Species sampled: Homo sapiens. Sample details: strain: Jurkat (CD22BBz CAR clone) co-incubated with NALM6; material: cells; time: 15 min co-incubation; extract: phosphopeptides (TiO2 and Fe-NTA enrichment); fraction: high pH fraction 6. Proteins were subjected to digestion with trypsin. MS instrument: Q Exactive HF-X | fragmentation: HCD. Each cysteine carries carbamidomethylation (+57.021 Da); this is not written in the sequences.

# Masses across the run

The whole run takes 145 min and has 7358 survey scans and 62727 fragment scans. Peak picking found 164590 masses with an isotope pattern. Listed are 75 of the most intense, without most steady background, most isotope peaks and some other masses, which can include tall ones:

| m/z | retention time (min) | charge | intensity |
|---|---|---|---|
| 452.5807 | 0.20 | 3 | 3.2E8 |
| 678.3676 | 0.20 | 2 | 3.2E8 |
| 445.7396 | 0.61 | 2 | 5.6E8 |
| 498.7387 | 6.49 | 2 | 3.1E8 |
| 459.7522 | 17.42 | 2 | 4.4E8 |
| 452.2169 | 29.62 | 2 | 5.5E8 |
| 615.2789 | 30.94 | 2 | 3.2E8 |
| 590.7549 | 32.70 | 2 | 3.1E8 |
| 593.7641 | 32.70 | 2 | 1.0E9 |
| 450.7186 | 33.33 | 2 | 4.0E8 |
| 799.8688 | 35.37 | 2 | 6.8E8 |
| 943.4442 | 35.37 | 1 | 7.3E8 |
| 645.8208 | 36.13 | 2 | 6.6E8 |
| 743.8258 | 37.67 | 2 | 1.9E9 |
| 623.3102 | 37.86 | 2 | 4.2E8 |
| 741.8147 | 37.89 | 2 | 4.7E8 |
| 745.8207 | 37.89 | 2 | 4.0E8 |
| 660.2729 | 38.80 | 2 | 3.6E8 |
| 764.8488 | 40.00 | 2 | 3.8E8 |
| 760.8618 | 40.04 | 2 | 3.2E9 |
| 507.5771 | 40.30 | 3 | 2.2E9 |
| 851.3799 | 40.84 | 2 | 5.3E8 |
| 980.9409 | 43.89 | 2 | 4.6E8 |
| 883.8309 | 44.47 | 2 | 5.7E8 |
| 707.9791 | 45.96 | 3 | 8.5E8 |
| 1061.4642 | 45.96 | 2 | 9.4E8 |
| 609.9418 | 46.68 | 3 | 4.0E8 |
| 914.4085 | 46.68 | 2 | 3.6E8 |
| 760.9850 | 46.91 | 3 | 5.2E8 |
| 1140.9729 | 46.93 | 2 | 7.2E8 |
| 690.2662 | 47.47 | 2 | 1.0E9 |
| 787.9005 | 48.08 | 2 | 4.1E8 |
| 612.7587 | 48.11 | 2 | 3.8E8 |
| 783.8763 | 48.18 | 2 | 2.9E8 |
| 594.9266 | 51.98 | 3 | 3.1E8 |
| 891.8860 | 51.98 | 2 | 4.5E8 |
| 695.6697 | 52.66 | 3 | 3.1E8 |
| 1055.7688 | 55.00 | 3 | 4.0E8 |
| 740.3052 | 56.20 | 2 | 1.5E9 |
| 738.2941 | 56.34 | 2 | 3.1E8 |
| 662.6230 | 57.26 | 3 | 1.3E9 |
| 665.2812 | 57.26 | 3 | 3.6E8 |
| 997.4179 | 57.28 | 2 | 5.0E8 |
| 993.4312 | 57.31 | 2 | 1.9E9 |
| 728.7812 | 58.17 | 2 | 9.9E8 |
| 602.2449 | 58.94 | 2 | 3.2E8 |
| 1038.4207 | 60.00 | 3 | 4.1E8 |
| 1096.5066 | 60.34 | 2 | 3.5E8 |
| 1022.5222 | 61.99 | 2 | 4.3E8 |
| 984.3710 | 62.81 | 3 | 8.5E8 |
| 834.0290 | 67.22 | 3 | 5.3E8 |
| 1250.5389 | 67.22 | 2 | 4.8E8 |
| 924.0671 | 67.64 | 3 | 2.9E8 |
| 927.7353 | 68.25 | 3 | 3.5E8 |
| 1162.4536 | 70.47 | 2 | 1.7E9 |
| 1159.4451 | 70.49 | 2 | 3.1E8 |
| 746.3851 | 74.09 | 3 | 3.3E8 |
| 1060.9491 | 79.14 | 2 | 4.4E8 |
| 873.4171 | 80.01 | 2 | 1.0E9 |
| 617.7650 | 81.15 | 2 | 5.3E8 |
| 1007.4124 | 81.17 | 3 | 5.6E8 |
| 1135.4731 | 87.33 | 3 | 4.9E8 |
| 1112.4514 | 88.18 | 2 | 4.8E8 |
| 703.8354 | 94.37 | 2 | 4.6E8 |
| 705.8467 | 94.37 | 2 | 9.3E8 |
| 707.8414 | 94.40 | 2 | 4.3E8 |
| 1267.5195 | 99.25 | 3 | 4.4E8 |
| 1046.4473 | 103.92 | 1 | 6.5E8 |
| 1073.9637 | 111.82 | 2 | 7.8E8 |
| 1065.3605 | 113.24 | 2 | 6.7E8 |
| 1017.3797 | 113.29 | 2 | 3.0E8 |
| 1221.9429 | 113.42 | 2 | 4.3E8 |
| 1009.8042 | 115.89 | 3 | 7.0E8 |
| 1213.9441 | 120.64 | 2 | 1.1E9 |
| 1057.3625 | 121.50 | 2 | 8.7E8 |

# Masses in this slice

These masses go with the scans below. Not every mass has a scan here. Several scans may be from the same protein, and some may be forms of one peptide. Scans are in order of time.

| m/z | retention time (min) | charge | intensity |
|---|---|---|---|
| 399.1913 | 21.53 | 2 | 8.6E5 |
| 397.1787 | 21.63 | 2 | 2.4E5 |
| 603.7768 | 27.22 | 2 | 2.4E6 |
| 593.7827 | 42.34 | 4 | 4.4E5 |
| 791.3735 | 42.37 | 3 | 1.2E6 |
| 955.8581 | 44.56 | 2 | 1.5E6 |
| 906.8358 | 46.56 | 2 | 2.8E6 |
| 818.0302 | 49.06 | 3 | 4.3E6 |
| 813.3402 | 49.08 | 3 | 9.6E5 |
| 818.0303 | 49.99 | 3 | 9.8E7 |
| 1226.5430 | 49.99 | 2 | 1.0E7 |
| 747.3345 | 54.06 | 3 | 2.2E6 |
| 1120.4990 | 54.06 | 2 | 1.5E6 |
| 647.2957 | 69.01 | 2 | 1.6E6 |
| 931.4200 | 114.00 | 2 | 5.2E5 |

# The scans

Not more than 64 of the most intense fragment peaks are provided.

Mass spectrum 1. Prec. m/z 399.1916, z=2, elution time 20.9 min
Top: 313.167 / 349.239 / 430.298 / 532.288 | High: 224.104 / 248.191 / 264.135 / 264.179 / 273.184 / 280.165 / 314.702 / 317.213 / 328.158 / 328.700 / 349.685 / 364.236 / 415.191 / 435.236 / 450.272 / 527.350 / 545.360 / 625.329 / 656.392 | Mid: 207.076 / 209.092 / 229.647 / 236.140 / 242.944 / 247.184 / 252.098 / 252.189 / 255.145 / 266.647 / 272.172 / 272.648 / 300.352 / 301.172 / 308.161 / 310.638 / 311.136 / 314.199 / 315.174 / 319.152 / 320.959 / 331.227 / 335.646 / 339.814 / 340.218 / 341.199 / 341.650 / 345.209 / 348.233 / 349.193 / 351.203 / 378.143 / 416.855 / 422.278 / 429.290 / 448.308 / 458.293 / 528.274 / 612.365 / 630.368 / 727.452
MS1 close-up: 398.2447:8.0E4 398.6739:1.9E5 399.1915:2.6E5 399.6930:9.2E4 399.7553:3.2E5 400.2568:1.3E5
Identified fragments: 313.167 (y5++) | 430.298 (y4-H3PO4) | 248.191 (y2) | 527.350 (y5-H3PO4) | 317.213 (y3-H3PO4) | 415.191 (y3) | 264.179 (y5-H3PO4++) | 625.329 (y5) | 378.143 (int PIS[Phospho]) | 528.274 (y4) | 252.098 (b3-H2O)
Best match: DGPIS[Phospho]PK[Label:2H(4)]
Posterior probability: 99%
Protein: PH-interacting protein (PHIP, Q8WWQ0)

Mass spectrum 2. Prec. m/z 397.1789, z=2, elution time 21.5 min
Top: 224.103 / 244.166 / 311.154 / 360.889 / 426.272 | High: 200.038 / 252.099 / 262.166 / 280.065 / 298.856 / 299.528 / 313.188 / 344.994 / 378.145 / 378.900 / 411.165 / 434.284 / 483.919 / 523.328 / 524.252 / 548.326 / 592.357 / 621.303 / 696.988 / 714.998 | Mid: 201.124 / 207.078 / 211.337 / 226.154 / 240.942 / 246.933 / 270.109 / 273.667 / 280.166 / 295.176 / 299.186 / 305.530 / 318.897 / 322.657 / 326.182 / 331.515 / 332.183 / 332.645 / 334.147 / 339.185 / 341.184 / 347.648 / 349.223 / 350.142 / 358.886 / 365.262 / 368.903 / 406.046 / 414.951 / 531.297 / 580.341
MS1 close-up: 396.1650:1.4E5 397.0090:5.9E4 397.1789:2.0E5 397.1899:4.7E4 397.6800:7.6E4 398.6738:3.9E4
Compared with scan 1, this peptide measures about 4.03 Da lighter. Shifted by that mass, divided by the ion's charge: scan 1's y2 to 244.166, y3 to 411.165, y4 to 524.252, y5 to 621.303, y5++ to 311.154.
Identified fragments: 311.154 (y5++) | 426.272 (y4-H3PO4) | 244.166 (y2) | 523.328 (y5-H3PO4) | 411.165 (y3) | 313.188 (y3-H3PO4) | 262.166 (y5-H3PO4++) | 378.145 (int PIS[Phospho]) | 621.303 (y5) | 252.099 (b3-H2O) | 524.252 (y4) | 580.341 (y6-H3PO4) | 226.154 (y2-H2O) | 270.109 (b3)
Best match: DGPIS[Phospho]PK
Posterior probability: 99%
Protein: PH-interacting protein (PHIP, Q8WWQ0)

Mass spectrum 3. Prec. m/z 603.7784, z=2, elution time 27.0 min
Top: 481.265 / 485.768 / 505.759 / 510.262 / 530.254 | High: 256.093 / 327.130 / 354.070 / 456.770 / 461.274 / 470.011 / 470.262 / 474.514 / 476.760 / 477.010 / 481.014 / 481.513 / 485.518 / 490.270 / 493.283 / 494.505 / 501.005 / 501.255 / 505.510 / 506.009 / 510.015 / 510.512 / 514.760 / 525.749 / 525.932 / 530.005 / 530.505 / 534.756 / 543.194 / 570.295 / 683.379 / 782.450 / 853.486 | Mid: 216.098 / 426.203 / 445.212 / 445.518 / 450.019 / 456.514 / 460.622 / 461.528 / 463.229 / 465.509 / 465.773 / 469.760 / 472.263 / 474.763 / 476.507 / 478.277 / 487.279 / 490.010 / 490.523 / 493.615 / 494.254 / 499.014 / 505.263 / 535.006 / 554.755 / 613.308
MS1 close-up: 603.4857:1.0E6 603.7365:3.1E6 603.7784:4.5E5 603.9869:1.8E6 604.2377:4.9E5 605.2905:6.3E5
Identified fragments: 683.379 (y6) | 853.486 (y8) | 256.093 (b3-H3PO4) | 570.295 (y5) | 782.450 (y7) | 354.070 (b3) | 327.130 (b4-H3PO4) | 426.203 (b5-H3PO4)
Best match: S[Phospho]GEAVISNTSR[Label:13C(6)]
Posterior probability: 80%
Close rivals: something unlisted, probability 20%
Protein: PH-interacting protein (PHIP, Q8WWQ0), if the peptide is right

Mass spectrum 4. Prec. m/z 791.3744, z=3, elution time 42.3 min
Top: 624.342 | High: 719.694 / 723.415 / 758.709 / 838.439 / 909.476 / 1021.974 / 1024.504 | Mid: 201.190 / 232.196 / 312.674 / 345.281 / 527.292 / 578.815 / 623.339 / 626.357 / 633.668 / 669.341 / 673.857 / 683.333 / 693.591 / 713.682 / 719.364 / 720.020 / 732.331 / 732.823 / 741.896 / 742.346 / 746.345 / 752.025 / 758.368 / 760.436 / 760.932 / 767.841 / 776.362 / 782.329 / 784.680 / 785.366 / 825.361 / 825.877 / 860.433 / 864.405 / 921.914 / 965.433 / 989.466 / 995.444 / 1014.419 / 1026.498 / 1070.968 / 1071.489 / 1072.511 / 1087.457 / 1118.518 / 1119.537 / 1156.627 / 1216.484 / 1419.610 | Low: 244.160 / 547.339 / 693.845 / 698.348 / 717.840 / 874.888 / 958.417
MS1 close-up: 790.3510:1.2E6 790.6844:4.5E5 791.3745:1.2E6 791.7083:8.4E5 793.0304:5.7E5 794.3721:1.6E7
Identified fragments: 624.342 (y6) | 723.415 (y7) | 1024.504 (y10) | 758.709 (parent-H3PO4+++) | 1021.974 (y19-H3PO4++) | 909.476 (y9) | 838.439 (y8) | 1071.489 (y20-H3PO4++) | 965.433 (y18-H3PO4++) | 825.361 (b14++) | 312.674 (y6++) | 1118.518 (b10-H3PO4) | 776.362 (b14-H3PO4++) | 1070.968 (y19++) | 1216.484 (b10) | 527.292 (y5) | 683.333 (b12-H3PO4++) | 578.815 (y11++) | 767.841 (b13++) | 785.366 (parent-H2O+++) | 1014.419 (y18++) | 732.331 (b12++) | 345.281 (b3) | 921.914 (y17-H3PO4++) | 860.433 (b8-H3PO4) | 232.196 (b2) | 1156.627 (y11) | 989.466 (b9-H3PO4) | 864.405 (y16-H3PO4++) | 1087.457 (b9) | 874.888 (b15++) | 547.339 (b5) | 958.417 (b8)
Best match: K[Label:2H(4)]VLSDS[Phospho]EDEEK[Label:2H(4)]DADVPGTSTR[Label:13C(6)]
Posterior probability: 99%
Protein: PH-interacting protein (PHIP, Q8WWQ0)

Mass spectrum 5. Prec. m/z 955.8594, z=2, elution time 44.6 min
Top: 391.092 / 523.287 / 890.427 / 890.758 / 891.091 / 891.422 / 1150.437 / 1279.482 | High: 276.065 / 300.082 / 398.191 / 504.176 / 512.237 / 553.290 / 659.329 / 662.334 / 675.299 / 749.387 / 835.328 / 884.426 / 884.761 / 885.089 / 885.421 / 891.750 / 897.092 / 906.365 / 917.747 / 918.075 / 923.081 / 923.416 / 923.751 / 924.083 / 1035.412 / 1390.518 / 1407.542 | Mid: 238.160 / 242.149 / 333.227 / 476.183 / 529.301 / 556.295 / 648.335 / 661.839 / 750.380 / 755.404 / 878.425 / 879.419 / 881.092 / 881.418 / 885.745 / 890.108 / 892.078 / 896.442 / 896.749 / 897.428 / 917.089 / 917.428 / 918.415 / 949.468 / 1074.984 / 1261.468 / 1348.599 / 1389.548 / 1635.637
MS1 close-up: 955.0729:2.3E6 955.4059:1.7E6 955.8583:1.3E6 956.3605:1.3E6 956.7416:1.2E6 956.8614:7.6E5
Identified fragments: 391.092 (b3) | 1279.482 (y10) | 1150.437 (y9) | 1407.542 (y11) | 835.328 (y6) | 906.365 (y7) | 1035.412 (y8) | 276.065 (b2) | 675.299 (y5) | 512.237 (y4) | 1390.518 (y11-NH3) | 504.176 (b4) | 398.191 (y3) | 238.160 (y2) | 1261.468 (y10-H2O) | 476.183 (a4) | 1635.637 (y13)
Best match: DCDLQEDEACYNCGR[Label:13C(6)]
Posterior probability: 99%
Protein: Isoform 4 of CCHC-type zinc finger nucleic acid binding protein (CNBP, P62633-4)

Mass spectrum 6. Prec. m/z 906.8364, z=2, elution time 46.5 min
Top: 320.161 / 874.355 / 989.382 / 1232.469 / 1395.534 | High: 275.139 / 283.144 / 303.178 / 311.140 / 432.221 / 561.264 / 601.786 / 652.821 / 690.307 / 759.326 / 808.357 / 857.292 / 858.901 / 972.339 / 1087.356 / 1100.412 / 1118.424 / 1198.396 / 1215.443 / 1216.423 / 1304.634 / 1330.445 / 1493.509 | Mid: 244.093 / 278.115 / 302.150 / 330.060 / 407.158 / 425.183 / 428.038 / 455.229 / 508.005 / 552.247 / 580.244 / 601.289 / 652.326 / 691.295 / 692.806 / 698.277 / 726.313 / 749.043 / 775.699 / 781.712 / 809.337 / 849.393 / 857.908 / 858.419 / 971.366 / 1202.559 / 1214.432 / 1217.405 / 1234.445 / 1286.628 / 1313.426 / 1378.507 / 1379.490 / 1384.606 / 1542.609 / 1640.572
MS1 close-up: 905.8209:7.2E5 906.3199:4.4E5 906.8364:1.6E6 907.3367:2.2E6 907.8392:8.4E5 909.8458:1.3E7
Identified fragments: 1232.469 (y10-H3PO4) | 989.382 (y8-H3PO4) | 320.161 (b3) | 1395.534 (y11-H3PO4) | 874.355 (y7-H3PO4) | 283.144 (int FY-CO) | 1118.424 (y9-H3PO4) | 1330.445 (y10) | 1087.356 (y8) | 303.178 (y2) | 759.326 (y6-H3PO4) | 561.264 (y4) | 432.221 (y3) | 1198.396 (y9-H2O) | 1493.509 (y11) | 311.140 (int FY) | 690.307 (y5) | 972.339 (y7) | 1542.609 (y12-H3PO4) | 580.244 (b5-NH3) | 278.115 (int YN) | 1313.426 (y10-NH3) | 425.183 (int FYN) | 244.093 (int NE) | 1640.572 (y12) | 302.150 (b3-H2O) | 407.158 (int YNE) | 726.313 (b6) | 698.277 (y11-H3PO4++)
Best match: TAFYNEDDS[Phospho]EEEQR
Posterior probability: 99%
Protein: PH-interacting protein (PHIP, Q8WWQ0)

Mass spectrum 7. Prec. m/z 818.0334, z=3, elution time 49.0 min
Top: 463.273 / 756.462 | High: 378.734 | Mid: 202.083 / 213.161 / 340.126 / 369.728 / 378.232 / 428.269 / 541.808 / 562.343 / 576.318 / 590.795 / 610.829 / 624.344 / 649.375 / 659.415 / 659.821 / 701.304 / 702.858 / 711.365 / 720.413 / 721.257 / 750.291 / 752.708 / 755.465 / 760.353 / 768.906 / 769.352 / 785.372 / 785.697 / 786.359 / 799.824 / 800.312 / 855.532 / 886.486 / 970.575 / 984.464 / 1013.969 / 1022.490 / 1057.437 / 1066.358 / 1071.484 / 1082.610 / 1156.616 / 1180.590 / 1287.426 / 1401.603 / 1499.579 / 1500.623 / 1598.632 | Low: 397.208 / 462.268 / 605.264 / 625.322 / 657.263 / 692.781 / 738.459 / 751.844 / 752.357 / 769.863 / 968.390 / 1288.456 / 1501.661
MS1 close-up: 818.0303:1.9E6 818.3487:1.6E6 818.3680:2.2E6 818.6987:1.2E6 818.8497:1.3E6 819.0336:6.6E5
Identified fragments: 756.462 (y7) | 378.734 (y7++) | 750.291 (b13-H3PO4++) | 785.372 (parent-H3PO4+++) | 659.415 (y6) | 855.532 (y8) | 428.269 (y8++) | 213.161 (b2) | 1071.484 (y19-H3PO4++) | 799.824 (b14-H3PO4++) | 1499.579 (b13-H3PO4) | 1066.358 (b9-H3PO4) | 1598.632 (b14-H3PO4) | 369.728 (y7-H2O++) | 1156.616 (y11) | 692.781 (b12-H3PO4++) | 397.208 (b4-H3PO4) | 738.459 (y7-H2O) | 657.263 (b11-H3PO4++)
Best match: VLS[Phospho]DS[Phospho]EDEEK[Label:2H(4)]DADVPGTSTR[Label:13C(6)]K[Label:2H(4)]
Posterior probability: 90%
Protein: PH-interacting protein (PHIP, Q8WWQ0)

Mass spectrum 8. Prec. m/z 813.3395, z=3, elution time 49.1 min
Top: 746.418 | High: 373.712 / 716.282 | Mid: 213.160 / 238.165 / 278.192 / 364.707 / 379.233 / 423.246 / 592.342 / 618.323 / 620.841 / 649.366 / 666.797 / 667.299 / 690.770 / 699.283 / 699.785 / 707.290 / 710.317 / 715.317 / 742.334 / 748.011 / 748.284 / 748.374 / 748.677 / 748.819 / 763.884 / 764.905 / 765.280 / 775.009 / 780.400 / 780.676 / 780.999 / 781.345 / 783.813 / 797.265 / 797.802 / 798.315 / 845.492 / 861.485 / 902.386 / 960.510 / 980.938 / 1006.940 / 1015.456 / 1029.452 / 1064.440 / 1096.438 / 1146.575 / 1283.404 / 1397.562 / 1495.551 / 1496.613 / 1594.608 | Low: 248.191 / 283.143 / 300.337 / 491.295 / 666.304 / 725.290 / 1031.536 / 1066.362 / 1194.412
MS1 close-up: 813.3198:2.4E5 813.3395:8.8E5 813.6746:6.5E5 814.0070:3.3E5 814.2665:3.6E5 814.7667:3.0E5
Identified fragments: 746.418 (y7) | 373.712 (y7++) | 649.366 (y6) | 748.284 (b13-H3PO4++) | 780.676 (parent-H3PO4+++) | 213.160 (b2) | 1064.440 (y19-H3PO4++) | 845.492 (y8) | 1495.551 (b13-H3PO4) | 423.246 (y8++) | 364.707 (y7-H2O++) | 1594.608 (b14-H3PO4) | 980.938 (y18-H3PO4++) | 960.510 (y9) | 690.770 (b12-H3PO4++) | 1146.575 (y11) | 592.342 (y5) | 797.265 (b13++) | 1066.362 (b9-H3PO4) | 491.295 (y4)
Best match: VLS[Phospho]DS[Phospho]EDEEKDADVPGTSTRK
Posterior probability: 99%
Protein: PH-interacting protein (PHIP, Q8WWQ0)

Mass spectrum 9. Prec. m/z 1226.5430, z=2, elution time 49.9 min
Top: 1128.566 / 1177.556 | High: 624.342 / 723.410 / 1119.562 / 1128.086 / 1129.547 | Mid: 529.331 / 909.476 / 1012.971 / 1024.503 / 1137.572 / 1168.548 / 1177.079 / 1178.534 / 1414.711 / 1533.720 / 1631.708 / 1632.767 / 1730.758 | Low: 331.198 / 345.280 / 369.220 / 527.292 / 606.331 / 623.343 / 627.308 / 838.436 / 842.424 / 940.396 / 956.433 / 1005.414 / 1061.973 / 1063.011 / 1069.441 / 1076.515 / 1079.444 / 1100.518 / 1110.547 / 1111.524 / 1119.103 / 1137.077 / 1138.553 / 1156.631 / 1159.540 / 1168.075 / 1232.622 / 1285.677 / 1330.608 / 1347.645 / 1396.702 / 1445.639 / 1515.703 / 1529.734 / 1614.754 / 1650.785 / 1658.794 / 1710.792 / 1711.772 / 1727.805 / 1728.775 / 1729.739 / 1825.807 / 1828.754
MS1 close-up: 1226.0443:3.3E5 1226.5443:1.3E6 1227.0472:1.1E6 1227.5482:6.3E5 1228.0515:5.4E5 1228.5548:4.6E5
Compared with scan 4, this peptide measures about 79.97 Da heavier. The peaks in common include that scan's b3, y5, y6, y7, y8, y9, y10 and y11. Shifted by that mass: scan 4's b5 to 627.308.
Identified fragments: 1177.556 (parent-H3PO4++) | 624.342 (y6) | 723.410 (y7) | 909.476 (y9) | 1631.708 (b14-H3PO4) | 1730.758 (b15-H3PO4) | 1024.503 (y10) | 1414.711 (y13) | 529.331 (b5-H3PO4) | 1156.631 (y11) | 838.436 (y8) | 1285.677 (y12) | 1529.734 (y14) | 1061.973 (y19-H3PO4++) | 1727.805 (y16-H3PO4) | 940.396 (b8-H3PO4) | 606.331 (y6-H2O) | 527.292 (y5) | 627.308 (b5) | 1330.608 (b11-H3PO4) | 1005.414 (y18-H3PO4++) | 369.220 (y3) | 1396.702 (y13-H2O) | 345.280 (b3) | 1445.639 (b12-H3PO4) | 1658.794 (y15) | 1828.754 (b15) | 1069.441 (b9-H3PO4)
Best match: K[Label:2H(4)]VLS[Phospho]DS[Phospho]EDEEK[Label:2H(4)]DADVPGTSTR[Label:13C(6)]
Posterior probability: 99%
Protein: PH-interacting protein (PHIP, Q8WWQ0)

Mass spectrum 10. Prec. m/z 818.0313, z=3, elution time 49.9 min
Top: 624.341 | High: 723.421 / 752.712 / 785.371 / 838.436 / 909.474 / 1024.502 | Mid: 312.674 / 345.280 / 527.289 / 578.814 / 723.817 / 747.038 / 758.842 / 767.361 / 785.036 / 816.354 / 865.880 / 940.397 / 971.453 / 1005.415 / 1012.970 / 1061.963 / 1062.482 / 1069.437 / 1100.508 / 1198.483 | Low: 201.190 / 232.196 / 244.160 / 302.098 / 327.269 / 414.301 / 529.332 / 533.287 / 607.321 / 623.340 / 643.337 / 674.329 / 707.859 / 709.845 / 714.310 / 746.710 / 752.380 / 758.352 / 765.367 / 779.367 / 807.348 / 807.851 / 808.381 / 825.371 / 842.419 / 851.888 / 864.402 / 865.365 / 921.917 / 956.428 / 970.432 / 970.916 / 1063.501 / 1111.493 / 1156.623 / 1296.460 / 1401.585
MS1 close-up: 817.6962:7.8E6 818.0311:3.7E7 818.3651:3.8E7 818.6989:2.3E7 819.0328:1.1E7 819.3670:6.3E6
Same neutral mass as scan 9, in a different charge state and at about the same time. Recurring here: scan 9's b3, y5, y6, y8, y9, y10 and y11.
Identified fragments: 624.341 (y6) | 785.371 (parent-H3PO4+++) | 1024.502 (y10) | 838.436 (y8) | 909.474 (y9) | 816.354 (b14-H3PO4++) | 1198.483 (b10-H3PO4) | 312.674 (y6++) | 578.814 (y11++) | 865.880 (b15-H3PO4++) | 758.842 (b13-H3PO4++) | 345.280 (b3) | 527.289 (y5) | 1005.415 (y18-H3PO4++) | 1061.963 (y19-H3PO4++) | 1069.437 (b9-H3PO4) | 940.397 (b8-H3PO4) | 232.196 (b2) | 1156.623 (y11) | 529.332 (b5-H3PO4) | 864.402 (y16-H3PO4++) | 707.859 (y13++) | 765.367 (y14++) | 1111.493 (y20-H3PO4++) | 607.321 (y6-NH3) | 414.301 (b4-H3PO4) | 643.337 (y12++) | 921.917 (y17-H3PO4++) | 327.269 (b3-H2O) | 302.098 (int DAD) | 1296.460 (b10) | 825.371 (b7-H3PO4)
Best match: K[Label:2H(4)]VLS[Phospho]DS[Phospho]EDEEK[Label:2H(4)]DADVPGTSTR[Label:13C(6)]
Posterior probability: 99%
Protein: PH-interacting protein (PHIP, Q8WWQ0)

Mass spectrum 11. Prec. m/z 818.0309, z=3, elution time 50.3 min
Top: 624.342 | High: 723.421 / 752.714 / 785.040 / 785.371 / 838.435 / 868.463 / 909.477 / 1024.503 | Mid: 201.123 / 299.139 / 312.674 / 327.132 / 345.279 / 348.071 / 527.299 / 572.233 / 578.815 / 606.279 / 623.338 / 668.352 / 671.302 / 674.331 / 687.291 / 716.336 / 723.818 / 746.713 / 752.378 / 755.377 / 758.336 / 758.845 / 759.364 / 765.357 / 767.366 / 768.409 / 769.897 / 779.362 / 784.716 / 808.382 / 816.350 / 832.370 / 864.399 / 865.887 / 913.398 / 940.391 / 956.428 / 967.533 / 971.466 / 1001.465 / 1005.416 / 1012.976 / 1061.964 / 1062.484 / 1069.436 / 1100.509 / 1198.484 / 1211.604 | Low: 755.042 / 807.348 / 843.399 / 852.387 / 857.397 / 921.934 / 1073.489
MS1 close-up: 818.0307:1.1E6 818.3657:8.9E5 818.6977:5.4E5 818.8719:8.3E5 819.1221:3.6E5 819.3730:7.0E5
The same neutral mass as scan 9, in a different charge state and at about the same time. The peaks in common include scan 9's b3, y6, y7, y8, y9 and y10.
Identified fragments: 624.342 (y6) | 785.371 (parent-H3PO4+++) | 1024.503 (y10) | 723.421 (y7) | 838.435 (y8) | 909.477 (y9) | 816.350 (b14-H3PO4++) | 1198.484 (b10-H3PO4) | 312.674 (y6++) | 758.845 (b13-H3PO4++) | 865.887 (b15-H3PO4++) | 1061.964 (y19-H3PO4++) | 1005.416 (y18-H3PO4++) | 578.815 (y11++) | 940.391 (b8-H3PO4) | 345.279 (b3) | 1069.436 (b9-H3PO4) | 913.398 (y16++) | 864.399 (y16-H3PO4++)
Best match: K[Label:2H(4)]VLS[Phospho]DS[Phospho]EDEEK[Label:2H(4)]DADVPGTSTR[Label:13C(6)]
Posterior probability: 99%
Protein: PH-interacting protein (PHIP, Q8WWQ0)

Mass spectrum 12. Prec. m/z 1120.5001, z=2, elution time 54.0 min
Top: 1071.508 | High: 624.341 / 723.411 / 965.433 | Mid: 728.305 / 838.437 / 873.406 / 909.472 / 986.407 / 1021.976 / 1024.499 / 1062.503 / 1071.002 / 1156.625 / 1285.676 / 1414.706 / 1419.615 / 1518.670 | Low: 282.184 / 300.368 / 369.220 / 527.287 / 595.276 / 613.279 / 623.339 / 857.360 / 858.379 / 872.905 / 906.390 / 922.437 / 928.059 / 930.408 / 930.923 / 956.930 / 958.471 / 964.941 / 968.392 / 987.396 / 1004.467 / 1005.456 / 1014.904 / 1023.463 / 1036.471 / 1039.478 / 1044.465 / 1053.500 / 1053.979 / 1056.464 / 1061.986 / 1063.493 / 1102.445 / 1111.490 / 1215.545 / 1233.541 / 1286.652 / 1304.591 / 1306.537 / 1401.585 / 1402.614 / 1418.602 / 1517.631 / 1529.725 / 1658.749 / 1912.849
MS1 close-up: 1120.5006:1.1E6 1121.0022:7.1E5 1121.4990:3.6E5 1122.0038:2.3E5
Compared with scan 4, this peptide measures about 132.12 Da lighter. The peaks in common include scan 4's y5, y6, y7, y8, y9, y10 and y11.
Identified fragments: 1071.508 (parent-H3PO4++) | 624.341 (y6) | 723.411 (y7) | 965.433 (y18-H3PO4++) | 1419.615 (b13-H3PO4) | 1518.670 (b14-H3PO4) | 1024.499 (y10) | 909.472 (y9) | 873.406 (y16++) | 1156.625 (y11) | 1021.976 (y19-H3PO4++) | 1285.676 (y12) | 986.407 (b9-H3PO4) | 1414.706 (y13) | 728.305 (b7-H3PO4) | 838.437 (y8) | 857.360 (b15++) | 1529.725 (y14) | 1233.541 (b11-H3PO4) | 930.923 (y17++) | 282.184 (y2) | 1111.490 (parent-H2O++) | 369.220 (y3) | 1304.591 (b12-H3PO4) | 527.287 (y5) | 613.279 (b6-H3PO4)
Best match: VLS[Phospho]DSEDEEK[Label:2H(4)]DADVPGTSTR[Label:13C(6)]
Posterior probability: 99%
Protein: PH-interacting protein (PHIP, Q8WWQ0)

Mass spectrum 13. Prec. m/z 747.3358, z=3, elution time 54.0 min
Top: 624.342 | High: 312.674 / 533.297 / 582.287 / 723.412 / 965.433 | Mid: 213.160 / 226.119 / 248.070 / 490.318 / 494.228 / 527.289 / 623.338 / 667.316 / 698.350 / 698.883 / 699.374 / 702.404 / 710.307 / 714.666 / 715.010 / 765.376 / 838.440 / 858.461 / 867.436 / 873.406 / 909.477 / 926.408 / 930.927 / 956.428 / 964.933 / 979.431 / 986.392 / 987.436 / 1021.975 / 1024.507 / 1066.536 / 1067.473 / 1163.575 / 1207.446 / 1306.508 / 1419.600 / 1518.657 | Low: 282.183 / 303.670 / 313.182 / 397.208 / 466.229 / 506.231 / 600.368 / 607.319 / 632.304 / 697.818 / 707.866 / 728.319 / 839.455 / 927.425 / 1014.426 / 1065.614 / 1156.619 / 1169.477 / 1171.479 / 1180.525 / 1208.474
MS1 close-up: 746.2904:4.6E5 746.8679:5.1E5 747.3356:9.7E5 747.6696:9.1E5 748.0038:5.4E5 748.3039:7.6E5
The same neutral mass as scan 12, at another charge and at about the same time. The peaks in common include scan 12's y6, y7, y8, y9, y10, y11, y16++ and y17++.
Identified fragments: 624.342 (y6) | 965.433 (y18-H3PO4++) | 312.674 (y6++) | 723.412 (y7) | 1024.507 (y10) | 527.289 (y5) | 710.307 (b13-H3PO4++) | 1021.975 (y19-H3PO4++) | 838.440 (y8) | 213.160 (b2) | 909.477 (y9) | 873.406 (y16++) | 1419.600 (b13-H3PO4) | 765.376 (y14++) | 930.927 (y17++) | 714.666 (parent-H3PO4+++) | 986.392 (b9-H3PO4) | 1518.657 (b14-H3PO4) | 1014.426 (y18++) | 282.183 (y2) | 303.670 (y6-H2O++) | 397.208 (b4-H3PO4) | 707.866 (y13++) | 1156.619 (y11) | 728.319 (b7-H3PO4) | 607.319 (y6-NH3)
Best match: VLS[Phospho]DSEDEEK[Label:2H(4)]DADVPGTSTR[Label:13C(6)]
Posterior probability: 98%
Protein: PH-interacting protein (PHIP, Q8WWQ0)

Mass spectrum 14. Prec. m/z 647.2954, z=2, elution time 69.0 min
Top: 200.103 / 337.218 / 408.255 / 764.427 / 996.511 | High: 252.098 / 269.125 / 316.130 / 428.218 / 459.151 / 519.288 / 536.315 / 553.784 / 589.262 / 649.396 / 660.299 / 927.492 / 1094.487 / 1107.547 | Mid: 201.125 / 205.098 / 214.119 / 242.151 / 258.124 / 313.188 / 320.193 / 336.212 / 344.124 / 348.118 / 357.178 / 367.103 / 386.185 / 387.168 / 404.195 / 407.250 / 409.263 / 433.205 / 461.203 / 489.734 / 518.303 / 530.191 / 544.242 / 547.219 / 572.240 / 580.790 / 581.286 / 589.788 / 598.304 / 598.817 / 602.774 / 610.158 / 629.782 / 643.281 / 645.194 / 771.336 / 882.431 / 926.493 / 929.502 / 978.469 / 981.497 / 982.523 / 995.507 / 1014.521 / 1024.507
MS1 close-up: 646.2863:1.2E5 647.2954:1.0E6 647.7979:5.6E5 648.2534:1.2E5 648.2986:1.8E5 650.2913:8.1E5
Identified fragments: 996.511 (y8-H3PO4) | 200.103 (b2) | 337.218 (y2) | 408.255 (y3) | 764.427 (y6) | 927.492 (y7) | 649.396 (y5) | 269.125 (b3-H3PO4) | 536.315 (y4) | 660.299 (b6-H3PO4) | 1094.487 (y8) | 519.288 (y4-NH3) | 428.218 (int DIQA) | 367.103 (b3) | 313.188 (int IQA) | 598.304 (parent-H3PO4++) | 518.303 (y4-H2O) | 357.178 (int DIQ) | 602.774 (y9-H2O++) | 258.124 (int AW) | 547.219 (b5-H3PO4) | 242.151 (int IQ) | 320.193 (y2-NH3) | 386.185 (int QAW) | 645.194 (b5)
Best match: AQS[Phospho]YDIQAWK[Label:2H(4)]
Posterior probability: 99%
Protein: PH-interacting protein (PHIP, Q8WWQ0)

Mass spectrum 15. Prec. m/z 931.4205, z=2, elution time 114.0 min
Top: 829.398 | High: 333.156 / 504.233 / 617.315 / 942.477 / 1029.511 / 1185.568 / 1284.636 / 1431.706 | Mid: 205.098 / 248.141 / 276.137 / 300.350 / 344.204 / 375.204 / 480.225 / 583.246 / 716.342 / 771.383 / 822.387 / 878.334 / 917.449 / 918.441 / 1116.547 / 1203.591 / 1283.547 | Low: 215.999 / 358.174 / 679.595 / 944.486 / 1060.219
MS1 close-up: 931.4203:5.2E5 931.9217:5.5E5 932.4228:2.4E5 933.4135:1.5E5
Identified fragments: 829.398 (y6) | 1284.636 (y11-H3PO4) | 1185.568 (y10-H3PO4) | 333.156 (b3) | 1431.706 (y12-H3PO4) | 617.315 (y4) | 504.233 (y3) | 942.477 (y7) | 1029.511 (y8) | 205.098 (b2) | 1116.547 (y9) | 480.225 (b4) | 1283.547 (y10) | 344.204 (y2) | 276.137 (int FQ) | 822.387 (b8-H3PO4) | 248.141 (int FQ-CO) | 375.204 (int QFV)
Best match: GFQFVS[Phospho]SSLPDICYR[Label:13C(6)]
Posterior probability: 98%
Protein: Isoform 4 of CCHC-type zinc finger nucleic acid binding protein (CNBP, P62633-4) (or a close relative)

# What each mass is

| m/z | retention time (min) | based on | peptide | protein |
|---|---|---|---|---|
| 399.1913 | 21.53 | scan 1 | DGPIS[Phospho]PK[Label:2H(4)] | PHIP |
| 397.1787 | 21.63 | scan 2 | DGPIS[Phospho]PK | PHIP |
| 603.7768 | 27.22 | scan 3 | S[Phospho]GEAVISNTSR[Label:13C(6)] (uncertain) | PHIP, if the peptide is right |
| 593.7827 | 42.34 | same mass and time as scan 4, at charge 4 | K[Label:2H(4)]VLSDS[Phospho]EDEEK[Label:2H(4)]DADVPGTSTR[Label:13C(6)] | PHIP |
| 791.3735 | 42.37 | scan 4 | K[Label:2H(4)]VLSDS[Phospho]EDEEK[Label:2H(4)]DADVPGTSTR[Label:13C(6)] | PHIP |
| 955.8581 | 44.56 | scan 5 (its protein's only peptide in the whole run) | DCDLQEDEACYNCGR[Label:13C(6)] | CNBP (rests on one peptide) |
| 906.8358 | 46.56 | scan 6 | TAFYNEDDS[Phospho]EEEQR | PHIP |
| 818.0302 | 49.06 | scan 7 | VLS[Phospho]DS[Phospho]EDEEK[Label:2H(4)]DADVPGTSTR[Label:13C(6)]K[Label:2H(4)] | PHIP |
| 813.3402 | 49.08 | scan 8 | VLS[Phospho]DS[Phospho]EDEEKDADVPGTSTRK | PHIP |
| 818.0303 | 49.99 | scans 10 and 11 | K[Label:2H(4)]VLS[Phospho]DS[Phospho]EDEEK[Label:2H(4)]DADVPGTSTR[Label:13C(6)] | PHIP |
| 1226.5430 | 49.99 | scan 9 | K[Label:2H(4)]VLS[Phospho]DS[Phospho]EDEEK[Label:2H(4)]DADVPGTSTR[Label:13C(6)] | PHIP |
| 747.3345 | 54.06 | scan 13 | VLS[Phospho]DSEDEEK[Label:2H(4)]DADVPGTSTR[Label:13C(6)] | PHIP |
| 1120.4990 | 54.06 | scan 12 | VLS[Phospho]DSEDEEK[Label:2H(4)]DADVPGTSTR[Label:13C(6)] | PHIP |
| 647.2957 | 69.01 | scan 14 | AQS[Phospho]YDIQAWK[Label:2H(4)] | PHIP |
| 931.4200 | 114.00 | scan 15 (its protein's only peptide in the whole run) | GFQFVS[Phospho]SSLPDICYR[Label:13C(6)] | CNBP (or a close relative) (rests on one peptide) |

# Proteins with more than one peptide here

- Scans 1, 2, 4, 6, 7, 8, 9, 10, 11, 12, 13 and 14: 6 peptides of PH-interacting protein (PHIP, Q8WWQ0). These scans cover residues 907-913, 1278-1299, 1313-1322 and 1775-1788 of its 1821 residues. Scan 3 may belong here too.
- Scans 5 and 15: 2 peptides of Isoform 4 of CCHC-type zinc finger nucleic acid binding protein (CNBP, P62633-4). These scans cover residues 42-56 and 66-80 of its 178 residues. 1 of the peptides could also come from a close relative.